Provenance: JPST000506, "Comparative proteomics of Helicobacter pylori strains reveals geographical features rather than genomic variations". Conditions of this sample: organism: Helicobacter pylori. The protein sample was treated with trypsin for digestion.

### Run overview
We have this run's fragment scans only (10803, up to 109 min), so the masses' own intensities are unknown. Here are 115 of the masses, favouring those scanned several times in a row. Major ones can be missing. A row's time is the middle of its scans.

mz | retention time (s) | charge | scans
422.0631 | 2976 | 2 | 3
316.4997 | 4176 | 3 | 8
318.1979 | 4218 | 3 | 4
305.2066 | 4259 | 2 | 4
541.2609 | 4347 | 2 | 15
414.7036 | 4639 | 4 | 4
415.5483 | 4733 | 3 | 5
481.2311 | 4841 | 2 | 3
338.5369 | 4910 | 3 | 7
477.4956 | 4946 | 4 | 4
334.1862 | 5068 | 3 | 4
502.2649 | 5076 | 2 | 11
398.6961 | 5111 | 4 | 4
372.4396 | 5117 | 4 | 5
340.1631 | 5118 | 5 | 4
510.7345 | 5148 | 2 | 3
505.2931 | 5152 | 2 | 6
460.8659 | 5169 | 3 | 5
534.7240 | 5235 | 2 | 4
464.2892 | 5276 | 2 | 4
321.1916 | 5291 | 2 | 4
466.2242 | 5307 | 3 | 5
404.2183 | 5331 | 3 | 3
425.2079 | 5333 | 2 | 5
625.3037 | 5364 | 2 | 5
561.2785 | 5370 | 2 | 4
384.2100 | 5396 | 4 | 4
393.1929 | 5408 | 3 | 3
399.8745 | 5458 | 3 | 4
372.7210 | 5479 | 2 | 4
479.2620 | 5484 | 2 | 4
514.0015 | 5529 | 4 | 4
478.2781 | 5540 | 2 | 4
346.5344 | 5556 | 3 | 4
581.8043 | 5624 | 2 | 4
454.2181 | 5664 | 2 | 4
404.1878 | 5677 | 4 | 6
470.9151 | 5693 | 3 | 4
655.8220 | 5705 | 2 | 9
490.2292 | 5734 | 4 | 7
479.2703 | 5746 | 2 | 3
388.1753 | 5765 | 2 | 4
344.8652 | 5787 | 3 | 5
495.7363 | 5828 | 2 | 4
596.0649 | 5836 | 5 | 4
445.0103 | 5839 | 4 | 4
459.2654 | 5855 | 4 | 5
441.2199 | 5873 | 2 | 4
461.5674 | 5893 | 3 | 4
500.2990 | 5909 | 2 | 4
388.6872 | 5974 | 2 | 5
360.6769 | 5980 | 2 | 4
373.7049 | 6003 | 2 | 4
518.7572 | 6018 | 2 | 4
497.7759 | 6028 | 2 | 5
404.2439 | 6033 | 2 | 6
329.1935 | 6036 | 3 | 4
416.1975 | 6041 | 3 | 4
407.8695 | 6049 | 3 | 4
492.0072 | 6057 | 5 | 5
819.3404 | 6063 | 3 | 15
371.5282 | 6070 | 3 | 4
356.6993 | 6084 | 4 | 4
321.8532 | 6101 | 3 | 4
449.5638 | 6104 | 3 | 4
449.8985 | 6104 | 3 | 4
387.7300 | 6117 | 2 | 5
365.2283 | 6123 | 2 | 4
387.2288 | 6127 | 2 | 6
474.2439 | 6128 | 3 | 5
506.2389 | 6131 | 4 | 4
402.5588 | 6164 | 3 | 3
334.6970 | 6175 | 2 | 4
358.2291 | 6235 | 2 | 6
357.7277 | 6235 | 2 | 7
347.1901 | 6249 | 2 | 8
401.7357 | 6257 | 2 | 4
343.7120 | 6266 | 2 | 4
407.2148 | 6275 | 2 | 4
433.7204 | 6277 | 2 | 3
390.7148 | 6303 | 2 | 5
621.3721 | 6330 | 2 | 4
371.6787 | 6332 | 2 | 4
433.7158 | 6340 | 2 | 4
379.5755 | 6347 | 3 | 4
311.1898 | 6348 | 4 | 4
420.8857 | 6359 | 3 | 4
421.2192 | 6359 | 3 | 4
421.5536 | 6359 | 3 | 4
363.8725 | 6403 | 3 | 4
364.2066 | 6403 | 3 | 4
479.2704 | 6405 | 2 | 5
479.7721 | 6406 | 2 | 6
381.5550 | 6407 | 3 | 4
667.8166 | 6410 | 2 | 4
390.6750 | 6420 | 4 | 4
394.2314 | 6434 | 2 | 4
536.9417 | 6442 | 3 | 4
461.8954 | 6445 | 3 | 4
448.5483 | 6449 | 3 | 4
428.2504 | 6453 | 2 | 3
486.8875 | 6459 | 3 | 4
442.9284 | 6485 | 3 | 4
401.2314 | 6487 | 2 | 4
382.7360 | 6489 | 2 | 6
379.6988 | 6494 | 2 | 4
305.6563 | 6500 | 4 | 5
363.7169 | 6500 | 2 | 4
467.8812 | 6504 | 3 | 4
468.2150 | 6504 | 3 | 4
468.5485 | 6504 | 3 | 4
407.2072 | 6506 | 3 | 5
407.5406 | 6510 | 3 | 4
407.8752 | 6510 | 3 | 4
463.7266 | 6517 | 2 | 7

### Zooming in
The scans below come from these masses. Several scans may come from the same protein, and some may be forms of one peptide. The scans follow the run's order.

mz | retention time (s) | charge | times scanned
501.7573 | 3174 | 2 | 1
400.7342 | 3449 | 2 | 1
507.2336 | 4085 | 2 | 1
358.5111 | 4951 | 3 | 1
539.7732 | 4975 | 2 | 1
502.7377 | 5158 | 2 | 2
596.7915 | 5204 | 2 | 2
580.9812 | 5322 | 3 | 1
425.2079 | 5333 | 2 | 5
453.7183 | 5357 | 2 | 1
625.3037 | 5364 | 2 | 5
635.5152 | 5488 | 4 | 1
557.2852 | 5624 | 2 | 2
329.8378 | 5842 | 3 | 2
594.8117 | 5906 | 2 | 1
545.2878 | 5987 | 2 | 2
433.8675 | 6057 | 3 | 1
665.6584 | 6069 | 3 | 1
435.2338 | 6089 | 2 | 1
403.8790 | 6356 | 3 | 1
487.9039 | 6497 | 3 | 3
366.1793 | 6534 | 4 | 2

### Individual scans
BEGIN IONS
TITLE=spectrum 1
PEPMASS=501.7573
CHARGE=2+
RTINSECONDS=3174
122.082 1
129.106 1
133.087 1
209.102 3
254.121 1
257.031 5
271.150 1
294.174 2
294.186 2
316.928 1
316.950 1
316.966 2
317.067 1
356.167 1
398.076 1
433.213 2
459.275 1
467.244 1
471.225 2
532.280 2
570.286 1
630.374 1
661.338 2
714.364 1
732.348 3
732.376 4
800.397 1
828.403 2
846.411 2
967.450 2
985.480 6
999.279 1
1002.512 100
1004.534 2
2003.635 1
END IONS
Proposed peptides:
1. NRAEVSGGGR, probability 90%
Ions assigned:
254.12,b2-NH3
271.15,b2
433.21,y5
471.23,b4
532.28,y6
661.34,y7
714.36,b7
732.38,y8
800.40,a9
828.40,b9
1002.51,p

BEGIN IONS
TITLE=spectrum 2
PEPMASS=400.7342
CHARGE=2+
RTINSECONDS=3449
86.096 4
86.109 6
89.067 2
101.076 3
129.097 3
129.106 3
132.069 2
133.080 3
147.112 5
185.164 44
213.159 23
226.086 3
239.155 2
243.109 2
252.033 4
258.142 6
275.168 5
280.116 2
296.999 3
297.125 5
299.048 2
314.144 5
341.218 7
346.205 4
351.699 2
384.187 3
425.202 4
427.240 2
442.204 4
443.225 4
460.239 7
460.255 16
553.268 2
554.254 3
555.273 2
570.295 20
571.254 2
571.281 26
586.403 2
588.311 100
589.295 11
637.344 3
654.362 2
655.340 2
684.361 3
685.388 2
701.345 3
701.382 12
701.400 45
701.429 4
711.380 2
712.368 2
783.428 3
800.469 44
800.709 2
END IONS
Proposed peptides:
1. VLQNAQK, probability 99%
Ions assigned:
86.10,immonium L/I
147.11,y1
185.16,a2
213.16,b2
243.11,int. QN
258.14,y2-NH3
275.17,y2
314.14,int. QNA
341.22,b3
346.21,y3
442.20,int. QNAQ
443.23,y4-NH3
460.26,y4
571.28,y5-NH3
588.31,y5
654.36,b6
684.36,y6-NH3
701.40,y6

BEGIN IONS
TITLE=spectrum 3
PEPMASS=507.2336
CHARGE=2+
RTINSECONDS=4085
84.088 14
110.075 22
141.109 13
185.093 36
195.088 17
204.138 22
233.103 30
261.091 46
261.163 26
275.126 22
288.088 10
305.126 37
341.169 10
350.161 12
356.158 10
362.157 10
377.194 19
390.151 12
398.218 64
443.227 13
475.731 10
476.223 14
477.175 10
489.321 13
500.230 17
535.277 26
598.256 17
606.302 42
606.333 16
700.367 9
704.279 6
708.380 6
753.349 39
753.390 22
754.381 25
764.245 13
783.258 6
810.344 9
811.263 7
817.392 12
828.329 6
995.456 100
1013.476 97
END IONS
Proposed peptides:
1. EMFAHHGK(cam), probability 50%
2. EMFAHH(cam)GK, probability 25%
Ions assigned (best match):
110.08,immonium H
204.14,y1
261.09,b2
261.16,y2
377.19,y6++
390.15,b3-H2O
398.22,y3
535.28,y4
598.26,b5-H2O
606.30,y5
753.39,y6
810.34,b7
1013.48,p

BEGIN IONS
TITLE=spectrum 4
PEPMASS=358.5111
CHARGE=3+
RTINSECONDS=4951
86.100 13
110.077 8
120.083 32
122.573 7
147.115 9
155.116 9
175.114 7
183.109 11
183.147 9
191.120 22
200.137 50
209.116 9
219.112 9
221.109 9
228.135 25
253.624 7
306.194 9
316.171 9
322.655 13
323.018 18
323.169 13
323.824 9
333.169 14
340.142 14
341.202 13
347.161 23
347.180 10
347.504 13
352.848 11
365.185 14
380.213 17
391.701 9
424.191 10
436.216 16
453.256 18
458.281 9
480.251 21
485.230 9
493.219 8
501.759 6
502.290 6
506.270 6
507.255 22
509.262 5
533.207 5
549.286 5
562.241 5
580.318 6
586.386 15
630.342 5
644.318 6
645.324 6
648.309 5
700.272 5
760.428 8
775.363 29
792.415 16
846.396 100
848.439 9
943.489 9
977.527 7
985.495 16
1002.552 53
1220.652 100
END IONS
Proposed peptides:
1. NIAMHAAAM(ox)K, probability 99%
Ions assigned:
147.12,y1
200.14,a2
228.14,b2
316.17,int. IAM
340.14,int. AMH
365.19,y3
436.22,y4
480.25,y9++
507.26,y5
580.32,y6-CH4SO
644.32,y6
775.36,y7
846.40,y8

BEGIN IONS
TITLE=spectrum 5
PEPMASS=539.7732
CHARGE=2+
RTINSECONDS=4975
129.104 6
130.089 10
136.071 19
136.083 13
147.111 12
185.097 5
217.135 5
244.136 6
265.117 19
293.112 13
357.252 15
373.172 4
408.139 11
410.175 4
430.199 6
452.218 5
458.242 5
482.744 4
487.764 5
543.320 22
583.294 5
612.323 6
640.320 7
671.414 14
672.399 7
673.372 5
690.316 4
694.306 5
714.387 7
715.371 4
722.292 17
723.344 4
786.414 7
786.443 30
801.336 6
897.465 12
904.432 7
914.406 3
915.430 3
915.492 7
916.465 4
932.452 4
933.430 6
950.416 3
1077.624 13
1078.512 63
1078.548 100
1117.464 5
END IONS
Proposed peptides:
1. YEDKGEPLK, probability 99%
Ions assigned:
147.11,y1
265.12,a2
293.11,b2
357.25,y3
373.17,int. EDK
408.14,b3
410.18,b7++
458.24,y8++
543.32,y5
671.41,y6
694.31,a6
722.29,b6
786.44,y7
801.34,b7-H2O
897.47,y8-H2O
915.49,y8
932.45,b8
1078.55,p

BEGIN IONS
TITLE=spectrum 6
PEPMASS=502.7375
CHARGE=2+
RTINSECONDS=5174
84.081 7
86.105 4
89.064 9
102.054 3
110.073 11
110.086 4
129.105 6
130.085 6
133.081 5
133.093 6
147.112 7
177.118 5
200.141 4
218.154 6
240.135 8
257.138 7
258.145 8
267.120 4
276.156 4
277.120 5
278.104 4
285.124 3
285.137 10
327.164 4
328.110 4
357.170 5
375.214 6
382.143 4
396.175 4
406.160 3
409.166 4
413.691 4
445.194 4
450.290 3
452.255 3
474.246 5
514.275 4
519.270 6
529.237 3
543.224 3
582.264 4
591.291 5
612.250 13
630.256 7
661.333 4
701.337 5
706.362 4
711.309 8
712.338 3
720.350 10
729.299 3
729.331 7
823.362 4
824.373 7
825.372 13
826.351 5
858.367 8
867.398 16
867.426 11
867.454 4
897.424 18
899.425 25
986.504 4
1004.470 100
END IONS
Proposed peptides:
1. HFEESVEK, probability 99%
Ions assigned:
84.08,immonium K-NH3
110.07,immonium H
129.11,y1-H2O
130.09,y1-NH3
147.11,y1
257.14,a2
258.15,y2-H2O
267.12,b2-H2O
276.16,y2
285.14,b2
396.18,b3-H2O
406.16,int. FEE
445.19,int. EESV
543.22,b4
591.29,y5
612.25,b5-H2O
630.26,b5
711.31,b6-H2O
720.35,y6
729.33,b6
858.37,b7
867.40,y7
1004.47,p

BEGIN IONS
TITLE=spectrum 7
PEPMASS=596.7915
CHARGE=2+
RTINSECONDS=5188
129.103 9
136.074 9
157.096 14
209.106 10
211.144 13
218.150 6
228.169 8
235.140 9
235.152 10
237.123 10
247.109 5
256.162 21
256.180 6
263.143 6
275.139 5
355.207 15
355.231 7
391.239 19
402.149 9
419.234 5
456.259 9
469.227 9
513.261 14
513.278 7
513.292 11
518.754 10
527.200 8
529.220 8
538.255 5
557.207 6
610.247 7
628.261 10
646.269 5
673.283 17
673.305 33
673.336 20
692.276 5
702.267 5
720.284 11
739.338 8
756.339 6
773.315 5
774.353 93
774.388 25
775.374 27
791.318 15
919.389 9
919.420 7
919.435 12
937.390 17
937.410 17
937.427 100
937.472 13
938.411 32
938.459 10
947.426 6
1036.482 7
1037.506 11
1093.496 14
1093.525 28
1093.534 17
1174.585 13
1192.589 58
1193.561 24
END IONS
Proposed peptides:
1. VGVYTC(cam)GTHAK, probability 99%
Ions assigned:
129.10,a2
136.07,immonium Y
157.10,b2
218.15,y2
228.17,a3
256.16,b3
355.21,y3
419.23,b4
456.26,y4
513.28,y5
518.75,y9++
538.26,y10-H2O++
673.31,y6
756.34,y7-H2O
774.35,y7
919.42,y8-H2O
937.43,y8
1036.48,y9
1093.50,y10

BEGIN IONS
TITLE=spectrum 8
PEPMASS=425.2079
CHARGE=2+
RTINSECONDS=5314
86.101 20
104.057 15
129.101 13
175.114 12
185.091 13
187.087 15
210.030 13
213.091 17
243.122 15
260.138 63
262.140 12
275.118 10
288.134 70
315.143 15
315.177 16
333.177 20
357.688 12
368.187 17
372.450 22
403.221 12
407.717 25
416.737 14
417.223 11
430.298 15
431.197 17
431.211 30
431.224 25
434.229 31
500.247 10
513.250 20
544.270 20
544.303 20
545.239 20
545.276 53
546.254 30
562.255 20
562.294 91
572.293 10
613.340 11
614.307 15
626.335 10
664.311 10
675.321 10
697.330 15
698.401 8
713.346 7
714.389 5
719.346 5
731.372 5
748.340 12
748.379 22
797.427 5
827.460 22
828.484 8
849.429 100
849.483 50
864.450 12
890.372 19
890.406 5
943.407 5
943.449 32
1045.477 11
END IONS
Proposed peptides:
1. TWQTADK, probability 90%
Ions assigned:
129.10,y1-H2O
260.14,a2
262.14,y2
288.13,b2
333.18,y3
434.23,y4
544.27,y5-H2O

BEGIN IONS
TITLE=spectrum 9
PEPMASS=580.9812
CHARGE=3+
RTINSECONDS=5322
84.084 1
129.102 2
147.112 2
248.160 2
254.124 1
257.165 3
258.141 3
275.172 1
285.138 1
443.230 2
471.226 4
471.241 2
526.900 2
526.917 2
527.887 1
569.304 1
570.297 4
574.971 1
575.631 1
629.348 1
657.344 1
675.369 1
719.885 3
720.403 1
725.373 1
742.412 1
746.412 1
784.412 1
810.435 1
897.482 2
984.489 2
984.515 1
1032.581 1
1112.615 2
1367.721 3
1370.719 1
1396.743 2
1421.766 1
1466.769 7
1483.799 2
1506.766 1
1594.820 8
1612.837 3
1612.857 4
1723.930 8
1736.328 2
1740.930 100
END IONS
Proposed peptides:
1. NRAEVSGGGRKPWAQK, probability 90%
Ions assigned:
129.10,y1-H2O
147.11,y1
254.12,b2-NH3
258.14,y2-NH3
275.17,y2
471.23,b4
570.30,b5
574.97,p-H2O+++
629.35,y5
657.34,b6
725.37,b14-NH3++
984.49,b10
1466.77,b14
1594.82,b15
1740.93,p

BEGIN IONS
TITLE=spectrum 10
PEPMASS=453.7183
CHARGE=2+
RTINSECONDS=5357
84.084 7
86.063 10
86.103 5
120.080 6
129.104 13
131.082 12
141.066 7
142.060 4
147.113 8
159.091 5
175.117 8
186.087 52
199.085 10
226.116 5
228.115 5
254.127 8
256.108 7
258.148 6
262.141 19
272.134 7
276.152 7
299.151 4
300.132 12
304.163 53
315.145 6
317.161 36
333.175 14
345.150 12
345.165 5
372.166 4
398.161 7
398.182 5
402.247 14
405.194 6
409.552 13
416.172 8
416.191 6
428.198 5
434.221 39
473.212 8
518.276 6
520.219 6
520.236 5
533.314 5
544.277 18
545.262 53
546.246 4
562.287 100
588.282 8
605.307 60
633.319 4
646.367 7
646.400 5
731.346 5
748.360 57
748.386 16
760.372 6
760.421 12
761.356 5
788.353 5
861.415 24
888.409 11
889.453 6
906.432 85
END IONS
Relative to scan 8, this peptide measures about 57.02 Da heavier. The peaks in common include scan 8's y2, y3 and y4. Moved by the same mass: that scan's b2 to 345.15.
Proposed peptides:
1. (cam)-TWQTADK, probability 80%
Ions assigned:
131.08,a1
147.11,y1
159.09,immonium W
262.14,y2
317.16,a2
333.18,y3
345.15,b2
398.18,int. WQT-H2O
416.19,int. WQT
434.22,y4
473.21,b3
544.28,y5-H2O
545.26,y5-NH3
562.29,y5
731.35,y6-NH3
748.36,y6
906.43,p

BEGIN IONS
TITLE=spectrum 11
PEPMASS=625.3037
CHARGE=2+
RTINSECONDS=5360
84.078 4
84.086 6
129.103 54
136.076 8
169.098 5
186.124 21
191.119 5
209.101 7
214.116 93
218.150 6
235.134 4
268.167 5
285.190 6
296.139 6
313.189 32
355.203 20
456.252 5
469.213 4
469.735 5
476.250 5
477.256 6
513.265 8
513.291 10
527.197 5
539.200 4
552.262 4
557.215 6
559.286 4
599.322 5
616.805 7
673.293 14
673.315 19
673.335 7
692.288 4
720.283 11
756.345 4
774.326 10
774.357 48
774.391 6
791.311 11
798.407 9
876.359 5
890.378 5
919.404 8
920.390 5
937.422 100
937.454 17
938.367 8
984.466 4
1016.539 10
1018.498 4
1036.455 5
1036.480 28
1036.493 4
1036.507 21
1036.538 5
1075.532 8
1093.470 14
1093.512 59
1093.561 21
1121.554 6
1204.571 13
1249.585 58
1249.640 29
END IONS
Against scan 7, this peptide measures about 57.02 Da heavier. Shared peaks include that scan's y2, y3, y4, y6, y7, y8, y9 and y10. Shifted by that mass: that scan's b2 to 214.12, b3 to 313.19, b4 to 476.25.
Proposed peptides:
1. (cam)-VGVYTC(cam)GTHAK, probability 85%
Ions assigned:
129.10,a1
136.08,immonium Y
186.12,a2
214.12,b2
218.15,y2
285.19,a3
313.19,b3
355.20,y3
456.25,y4
469.21,y8++
476.25,b4
559.29,b5-H2O
673.32,y6
756.35,y7-H2O
774.36,y7
919.40,y8-H2O
920.39,y8-NH3
937.42,y8
1036.49,y9
1093.51,y10

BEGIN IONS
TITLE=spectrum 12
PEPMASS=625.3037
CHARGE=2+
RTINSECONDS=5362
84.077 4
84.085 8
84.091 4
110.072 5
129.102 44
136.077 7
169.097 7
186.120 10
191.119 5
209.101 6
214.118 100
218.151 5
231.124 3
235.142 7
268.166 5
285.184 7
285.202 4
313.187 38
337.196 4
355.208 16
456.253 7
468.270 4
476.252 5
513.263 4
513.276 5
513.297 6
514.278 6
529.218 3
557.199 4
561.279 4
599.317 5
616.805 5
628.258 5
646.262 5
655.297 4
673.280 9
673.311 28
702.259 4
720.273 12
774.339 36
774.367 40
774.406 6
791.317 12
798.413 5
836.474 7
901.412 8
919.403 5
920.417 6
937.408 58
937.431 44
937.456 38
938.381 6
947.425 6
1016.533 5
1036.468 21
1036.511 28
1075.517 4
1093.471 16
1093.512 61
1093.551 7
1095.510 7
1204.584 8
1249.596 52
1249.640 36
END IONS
Same precursor as scan 11 and at about the same time. Shared peaks include that scan's b4, y2, y3, y4, y6, y7, y8 and y10.
Proposed peptides:
1. (cam)-VGVYTC(cam)GTHAK, probability 85%
Ions assigned:
110.07,immonium H
129.10,a1
136.08,immonium Y
186.12,a2
209.10,int. HA
214.12,b2
218.15,y2
313.19,b3
337.20,y3-H2O
355.21,y3
456.25,y4
476.25,b4
513.28,y5
655.30,y6-H2O
673.31,y6
774.37,y7
919.40,y8-H2O
937.43,y8
1036.47,y9
1075.52,y10-H2O
1093.51,y10
1249.60,p

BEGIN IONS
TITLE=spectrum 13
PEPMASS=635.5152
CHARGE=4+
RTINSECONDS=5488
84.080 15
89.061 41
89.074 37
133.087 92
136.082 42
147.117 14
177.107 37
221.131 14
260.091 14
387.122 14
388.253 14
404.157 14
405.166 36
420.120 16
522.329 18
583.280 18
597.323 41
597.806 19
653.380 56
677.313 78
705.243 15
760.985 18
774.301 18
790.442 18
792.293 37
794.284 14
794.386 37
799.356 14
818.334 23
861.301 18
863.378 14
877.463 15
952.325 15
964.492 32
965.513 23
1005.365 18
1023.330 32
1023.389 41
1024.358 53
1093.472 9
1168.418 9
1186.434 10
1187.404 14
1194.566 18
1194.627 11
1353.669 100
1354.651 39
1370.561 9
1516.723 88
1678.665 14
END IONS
Proposed peptides:
1. SGDC(cam)KEDC(cam)AYC(cam)TQSSHHQGAIK, probability 99%
Ions assigned:
147.12,y1
260.09,b3
388.25,y4
420.12,b4
597.32,y11++
653.38,y6
677.31,y12++
790.44,y7
792.29,b7
794.39,y14++
877.46,y8
952.33,b8
964.49,y9
1005.37,b9-H2O
1168.42,b10-H2O
1186.43,b10
1353.67,y12
1516.72,y13

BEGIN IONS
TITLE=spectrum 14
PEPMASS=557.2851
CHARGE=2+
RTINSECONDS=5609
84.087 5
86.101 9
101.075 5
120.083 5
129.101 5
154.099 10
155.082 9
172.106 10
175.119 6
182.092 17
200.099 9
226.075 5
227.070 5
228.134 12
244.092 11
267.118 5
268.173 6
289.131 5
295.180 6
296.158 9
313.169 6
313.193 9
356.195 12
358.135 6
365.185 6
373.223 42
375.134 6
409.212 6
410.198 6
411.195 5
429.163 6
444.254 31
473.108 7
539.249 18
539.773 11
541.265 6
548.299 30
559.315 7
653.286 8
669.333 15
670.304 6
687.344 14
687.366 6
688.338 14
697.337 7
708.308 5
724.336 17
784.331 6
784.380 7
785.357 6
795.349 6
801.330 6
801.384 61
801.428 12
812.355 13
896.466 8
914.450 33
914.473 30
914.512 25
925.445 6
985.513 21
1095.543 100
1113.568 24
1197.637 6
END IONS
Proposed peptides:
1. QALNENAPTR, probability 99%
Ions assigned:
172.11,a2
175.12,y1
182.09,b2-H2O
228.13,int. LN
244.09,int. NE
295.18,b3-H2O
296.16,b3-NH3
313.19,b3
356.20,y3-NH3
358.14,int. NEN
373.22,y3
409.21,b4-H2O
410.20,b4-NH3
444.25,y4
539.25,b5-NH3
541.27,y5-NH3
653.29,b6-NH3
669.33,y6-H2O
670.30,b6
687.34,y6
724.34,b7-NH3
801.38,y7
896.47,y8-H2O
914.47,y8
985.51,y9
1113.57,p

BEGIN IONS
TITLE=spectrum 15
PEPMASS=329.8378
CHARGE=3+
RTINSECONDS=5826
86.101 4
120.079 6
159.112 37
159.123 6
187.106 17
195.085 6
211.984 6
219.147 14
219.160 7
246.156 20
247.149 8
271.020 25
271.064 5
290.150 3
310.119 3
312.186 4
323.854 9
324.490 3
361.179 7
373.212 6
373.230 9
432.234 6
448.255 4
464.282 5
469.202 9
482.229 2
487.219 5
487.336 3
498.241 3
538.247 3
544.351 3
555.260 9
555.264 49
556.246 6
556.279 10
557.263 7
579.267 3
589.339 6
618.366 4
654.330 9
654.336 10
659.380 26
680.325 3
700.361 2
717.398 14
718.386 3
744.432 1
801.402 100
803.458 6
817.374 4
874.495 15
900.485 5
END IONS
Proposed peptides:
1. SVFVGHDAR, probability 99%
Ions assigned:
120.08,immonium F
159.11,a2
187.11,b2
246.16,y2
361.18,y3
498.24,y4
555.26,y5
654.33,y6
801.40,y7

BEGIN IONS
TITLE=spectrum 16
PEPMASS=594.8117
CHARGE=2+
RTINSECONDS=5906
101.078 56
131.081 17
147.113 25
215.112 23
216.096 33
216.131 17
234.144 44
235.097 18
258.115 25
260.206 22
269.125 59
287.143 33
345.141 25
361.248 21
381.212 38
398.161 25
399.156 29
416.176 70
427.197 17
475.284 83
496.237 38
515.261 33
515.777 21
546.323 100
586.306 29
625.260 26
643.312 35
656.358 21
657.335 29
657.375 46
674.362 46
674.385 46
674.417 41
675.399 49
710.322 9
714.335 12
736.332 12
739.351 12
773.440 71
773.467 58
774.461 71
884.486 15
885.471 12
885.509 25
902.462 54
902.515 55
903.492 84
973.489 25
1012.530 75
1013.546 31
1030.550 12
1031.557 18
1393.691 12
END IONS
Proposed peptides:
1. ASQEVQANTLK, probability 99%
Ions assigned:
131.08,a2
147.11,y1
216.10,int. SQ
269.13,b3-H2O
345.14,int. SQE
361.25,y3
398.16,b4-H2O
399.16,b4-NH3
416.18,b4
475.28,y4
515.78,y9++
546.32,y5
586.31,p-NH3++
643.31,b6
674.39,y6
714.34,b7
773.44,y7
884.49,y8-H2O
885.47,y8-NH3
1012.53,y9-H2O
1013.55,y9-NH3
1030.55,y9

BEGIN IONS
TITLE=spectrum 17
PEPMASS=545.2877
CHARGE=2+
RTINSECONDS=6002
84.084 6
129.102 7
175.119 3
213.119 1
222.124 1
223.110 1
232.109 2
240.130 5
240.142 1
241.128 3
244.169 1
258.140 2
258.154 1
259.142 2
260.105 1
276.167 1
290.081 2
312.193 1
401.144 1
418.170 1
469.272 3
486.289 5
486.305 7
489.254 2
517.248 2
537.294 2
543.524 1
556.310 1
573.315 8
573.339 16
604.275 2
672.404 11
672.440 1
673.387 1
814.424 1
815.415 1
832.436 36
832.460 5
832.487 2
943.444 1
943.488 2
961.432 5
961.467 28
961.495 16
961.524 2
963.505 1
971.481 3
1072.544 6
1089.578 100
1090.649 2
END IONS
Proposed peptides:
1. KEC(cam)VSPLTR, probability 50%
2. KEC(cam)VSPITR, probability 50%
Ions assigned (best match):
175.12,y1
240.13,b2-H2O
258.14,b2
258.15,y2-H2O
259.14,y2-NH3
276.17,y2
312.19,int. PLT
401.14,b3-NH3
418.17,b3
469.27,y4-NH3
486.31,y4
517.25,b4
556.31,y5-NH3
573.34,y5
604.28,b5
672.40,y6
814.42,b7
815.42,y7-NH3
832.44,y7
961.47,y8
1089.58,p

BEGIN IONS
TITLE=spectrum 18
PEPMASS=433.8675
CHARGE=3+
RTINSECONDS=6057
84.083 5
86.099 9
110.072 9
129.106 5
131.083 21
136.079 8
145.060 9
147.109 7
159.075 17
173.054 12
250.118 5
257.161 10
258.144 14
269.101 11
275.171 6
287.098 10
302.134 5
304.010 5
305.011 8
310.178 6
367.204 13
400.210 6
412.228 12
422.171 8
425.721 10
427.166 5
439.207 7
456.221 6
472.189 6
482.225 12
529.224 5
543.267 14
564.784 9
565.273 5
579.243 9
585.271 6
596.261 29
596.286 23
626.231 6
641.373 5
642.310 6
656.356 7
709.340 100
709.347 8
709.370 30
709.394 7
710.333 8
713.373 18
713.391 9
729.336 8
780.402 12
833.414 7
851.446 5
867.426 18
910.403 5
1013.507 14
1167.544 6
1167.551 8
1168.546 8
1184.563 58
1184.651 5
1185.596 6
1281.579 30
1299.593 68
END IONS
Proposed peptides:
1. N(deam)GNYHGIMHQK, probability 98%
Ions assigned:
86.10,immonium L/I
110.07,immonium H
145.06,a2
173.05,b2
257.16,y2-H2O
258.14,y2-NH3
275.17,y2
287.10,b3
412.23,y3
425.72,y7++
543.27,y4
626.23,b6-H2O
656.36,y5
713.37,y6
833.41,y7-NH3
1013.51,y8
1167.54,y10-NH3
1184.56,y10
1299.59,p

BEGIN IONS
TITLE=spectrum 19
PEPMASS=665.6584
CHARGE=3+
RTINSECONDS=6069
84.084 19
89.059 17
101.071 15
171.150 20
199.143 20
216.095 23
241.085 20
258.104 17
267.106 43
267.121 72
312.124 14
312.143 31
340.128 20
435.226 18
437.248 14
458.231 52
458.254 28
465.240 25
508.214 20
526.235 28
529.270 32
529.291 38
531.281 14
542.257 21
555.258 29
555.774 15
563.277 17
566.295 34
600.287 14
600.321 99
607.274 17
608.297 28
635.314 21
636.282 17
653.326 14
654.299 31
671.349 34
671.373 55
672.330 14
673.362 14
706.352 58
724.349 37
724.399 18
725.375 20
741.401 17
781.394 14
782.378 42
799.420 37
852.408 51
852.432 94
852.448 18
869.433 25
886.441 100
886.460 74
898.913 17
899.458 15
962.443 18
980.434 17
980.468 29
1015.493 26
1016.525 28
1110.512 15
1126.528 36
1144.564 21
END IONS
Proposed peptides: unidentified

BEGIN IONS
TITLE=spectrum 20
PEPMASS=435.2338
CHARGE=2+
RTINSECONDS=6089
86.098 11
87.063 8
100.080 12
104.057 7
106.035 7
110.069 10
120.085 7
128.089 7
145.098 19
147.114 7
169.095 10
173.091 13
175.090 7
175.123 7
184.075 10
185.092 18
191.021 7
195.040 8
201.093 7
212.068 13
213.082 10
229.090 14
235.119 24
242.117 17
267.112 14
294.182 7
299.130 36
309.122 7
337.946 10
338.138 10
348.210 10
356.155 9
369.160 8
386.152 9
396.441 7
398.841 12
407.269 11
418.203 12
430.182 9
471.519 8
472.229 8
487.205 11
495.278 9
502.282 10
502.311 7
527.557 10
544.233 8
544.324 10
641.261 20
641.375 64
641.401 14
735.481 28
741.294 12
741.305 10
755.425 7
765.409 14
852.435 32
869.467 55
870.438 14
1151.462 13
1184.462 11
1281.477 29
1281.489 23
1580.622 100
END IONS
Proposed peptides:
1. NNPHLFK, probability 99%
Ions assigned:
86.10,immonium L/I
110.07,immonium H
147.11,y1
212.07,b2-NH3
229.09,b2
294.18,y2
309.12,b3-NH3
407.27,y3
544.32,y4
641.38,y5
755.43,y6
869.47,p

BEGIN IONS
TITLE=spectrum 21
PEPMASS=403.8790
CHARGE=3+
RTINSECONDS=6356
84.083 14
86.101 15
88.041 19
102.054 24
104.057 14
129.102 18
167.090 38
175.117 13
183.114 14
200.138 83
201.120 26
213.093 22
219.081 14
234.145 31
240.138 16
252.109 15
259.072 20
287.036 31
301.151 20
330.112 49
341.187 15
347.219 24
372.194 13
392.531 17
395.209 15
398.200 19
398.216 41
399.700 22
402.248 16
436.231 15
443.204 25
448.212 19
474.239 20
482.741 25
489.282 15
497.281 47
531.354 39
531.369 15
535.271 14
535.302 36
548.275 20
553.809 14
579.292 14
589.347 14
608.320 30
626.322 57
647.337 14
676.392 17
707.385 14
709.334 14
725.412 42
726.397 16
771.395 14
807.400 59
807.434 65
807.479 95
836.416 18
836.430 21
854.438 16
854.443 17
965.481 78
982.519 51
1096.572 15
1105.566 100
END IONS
Proposed peptides:
1. NIQEVEVGH(cam)K, probability 70%
Ions assigned:
102.05,immonium E
129.10,y1-H2O
200.14,a2
341.19,y2
398.20,p-NH3+++
398.22,y3
482.74,y8-H2O++
497.28,y4
608.32,y5-H2O
626.32,y5
707.39,y6-H2O
836.43,y7-H2O
854.44,y7
965.48,y8-NH3

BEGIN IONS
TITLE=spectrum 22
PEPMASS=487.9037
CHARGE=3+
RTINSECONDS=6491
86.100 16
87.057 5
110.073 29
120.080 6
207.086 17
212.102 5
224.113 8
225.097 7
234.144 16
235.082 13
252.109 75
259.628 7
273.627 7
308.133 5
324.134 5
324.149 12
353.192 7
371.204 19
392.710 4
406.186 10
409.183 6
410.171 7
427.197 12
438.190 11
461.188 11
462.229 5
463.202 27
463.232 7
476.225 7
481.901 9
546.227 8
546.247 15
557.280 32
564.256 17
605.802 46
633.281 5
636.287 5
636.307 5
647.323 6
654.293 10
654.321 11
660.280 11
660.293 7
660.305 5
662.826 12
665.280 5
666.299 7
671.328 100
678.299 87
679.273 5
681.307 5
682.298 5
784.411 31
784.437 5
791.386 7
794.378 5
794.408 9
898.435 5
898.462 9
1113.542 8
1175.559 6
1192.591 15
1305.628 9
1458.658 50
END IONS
Proposed peptides:
1. HNPGGTNINWHSK, probability 99%
Ions assigned:
87.06,immonium N
110.07,immonium H
207.09,int. HS-H2O
212.10,int. NP
224.11,a2
225.10,int. HS
234.14,y2
235.08,b2-NH3
252.11,b2
273.63,b6-H2O++
353.19,y3-H2O
371.20,y3
392.71,y6++
406.19,b4
427.20,int. PGGTN
438.19,int. NWH
463.20,b5
481.90,p-H2O+++
546.25,b10++
557.28,y4
564.26,b6
605.80,y11++
654.29,y5-NH3
654.32,y12-NH3++
660.28,b7-H2O
662.83,y12++
671.33,y5
678.30,b7
784.41,y6
791.39,b8
898.46,y7
1113.54,y10
1192.59,y11-H2O

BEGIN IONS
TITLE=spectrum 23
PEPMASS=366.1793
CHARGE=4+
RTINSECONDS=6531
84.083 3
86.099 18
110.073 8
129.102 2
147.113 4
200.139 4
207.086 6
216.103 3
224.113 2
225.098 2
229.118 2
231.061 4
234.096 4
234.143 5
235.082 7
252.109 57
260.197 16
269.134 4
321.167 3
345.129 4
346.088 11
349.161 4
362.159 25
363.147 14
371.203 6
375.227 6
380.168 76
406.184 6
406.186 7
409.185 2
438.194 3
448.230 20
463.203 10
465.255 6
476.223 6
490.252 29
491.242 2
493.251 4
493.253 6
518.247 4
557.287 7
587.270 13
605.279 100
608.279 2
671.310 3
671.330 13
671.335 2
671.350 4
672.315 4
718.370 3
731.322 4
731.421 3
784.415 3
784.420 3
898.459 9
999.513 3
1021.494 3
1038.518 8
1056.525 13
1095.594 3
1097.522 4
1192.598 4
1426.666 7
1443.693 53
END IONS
Same neutral mass as scan 22, at another charge. Shared peaks include scan 22's b4, b5, y2, y3, y4, y5, y6 and y7.
Proposed peptides:
1. HNPGGTNINWHSK, probability 99%
Ions assigned:
110.07,immonium H
129.10,y1-H2O
147.11,y1
224.11,a2
234.10,b2-H2O
234.14,y2
235.08,b2-NH3
252.11,b2
321.17,a3
349.16,b3
371.20,y3
406.18,b4
463.20,b5
491.24,y8-H2O++
557.29,y4
671.33,y5
784.42,y6
898.46,y7
999.51,y8
1038.52,y9-H2O
1056.53,y9
1192.60,y11-H2O

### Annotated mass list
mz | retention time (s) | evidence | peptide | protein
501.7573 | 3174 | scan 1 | NRAEVSGGGR | rplD
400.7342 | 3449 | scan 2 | VLQNAQK | 5'-nucleotidase, lipoprotein e(P4) family (A0ABD7CDB6)
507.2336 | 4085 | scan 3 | EMFAHHGK(cam) (only a guess) | ureB, if the peptide is right
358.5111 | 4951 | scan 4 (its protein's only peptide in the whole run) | NIAMHAAAM(ox)K | tsf (rests on one peptide)
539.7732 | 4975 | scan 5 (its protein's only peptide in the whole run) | YEDKGEPLK | (Fe-S)-binding protein (A0AB37V004) (rests on one peptide)
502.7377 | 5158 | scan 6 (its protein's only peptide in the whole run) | HFEESVEK | Peptidylprolyl isomerase (A0A438PRZ5) (rests on one peptide)
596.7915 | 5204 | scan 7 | VGVYTC(cam)GTHAK | a variant or close relative of pepA
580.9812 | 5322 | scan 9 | NRAEVSGGGRKPWAQK | rplD
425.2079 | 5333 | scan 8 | TWQTADK | ureB
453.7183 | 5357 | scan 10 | (cam)-TWQTADK (uncertain) | ureB, if the peptide is right
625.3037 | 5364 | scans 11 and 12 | (cam)-VGVYTC(cam)GTHAK | a variant or close relative of pepA
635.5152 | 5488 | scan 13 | SGDC(cam)KEDC(cam)AYC(cam)TQSSHHQGAIK | bioB
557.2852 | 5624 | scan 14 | QALNENAPTR | pgk
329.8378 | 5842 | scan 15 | SVFVGHDAR | Phosphomannomutase/phosphoglucomutase (A0AAE7TRK4)
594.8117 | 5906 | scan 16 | ASQEVQANTLK | Tetratricopeptide repeat protein (A0AB36KEG4)
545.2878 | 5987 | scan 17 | KEC(cam)VSPLTR (I or L uncertain) | 5'-nucleotidase, lipoprotein e(P4) family (A0ABD7CDB6)
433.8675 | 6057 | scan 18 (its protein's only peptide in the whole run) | N(deam)GNYHGIMHQK | phospholipase D (A0A7K1NYJ6) (rests on one peptide)
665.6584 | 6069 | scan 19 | unknown | -
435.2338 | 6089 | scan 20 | NNPHLFK | Glycosyltransferase family 4 protein (A0ABD7CDQ9)
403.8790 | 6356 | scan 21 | NIQEVEVGH(cam)K (uncertain) | a variant or close relative of pgk, if the peptide is right
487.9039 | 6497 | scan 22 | HNPGGTNINWHSK | hopE
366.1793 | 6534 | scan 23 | HNPGGTNINWHSK | hopE

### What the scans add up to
- Scans 1 and 9: 2 peptides of Large ribosomal subunit protein uL4 (rplD, P56032). These scans cover residues 51-66 of its 215 residues.
- Scans 2 and 17: 2 peptides of 5'-nucleotidase, lipoprotein e(P4) family (HGK51_06145, A0ABD7CDB6). These scans cover residues 22-30 and 211-217 of its 245 residues.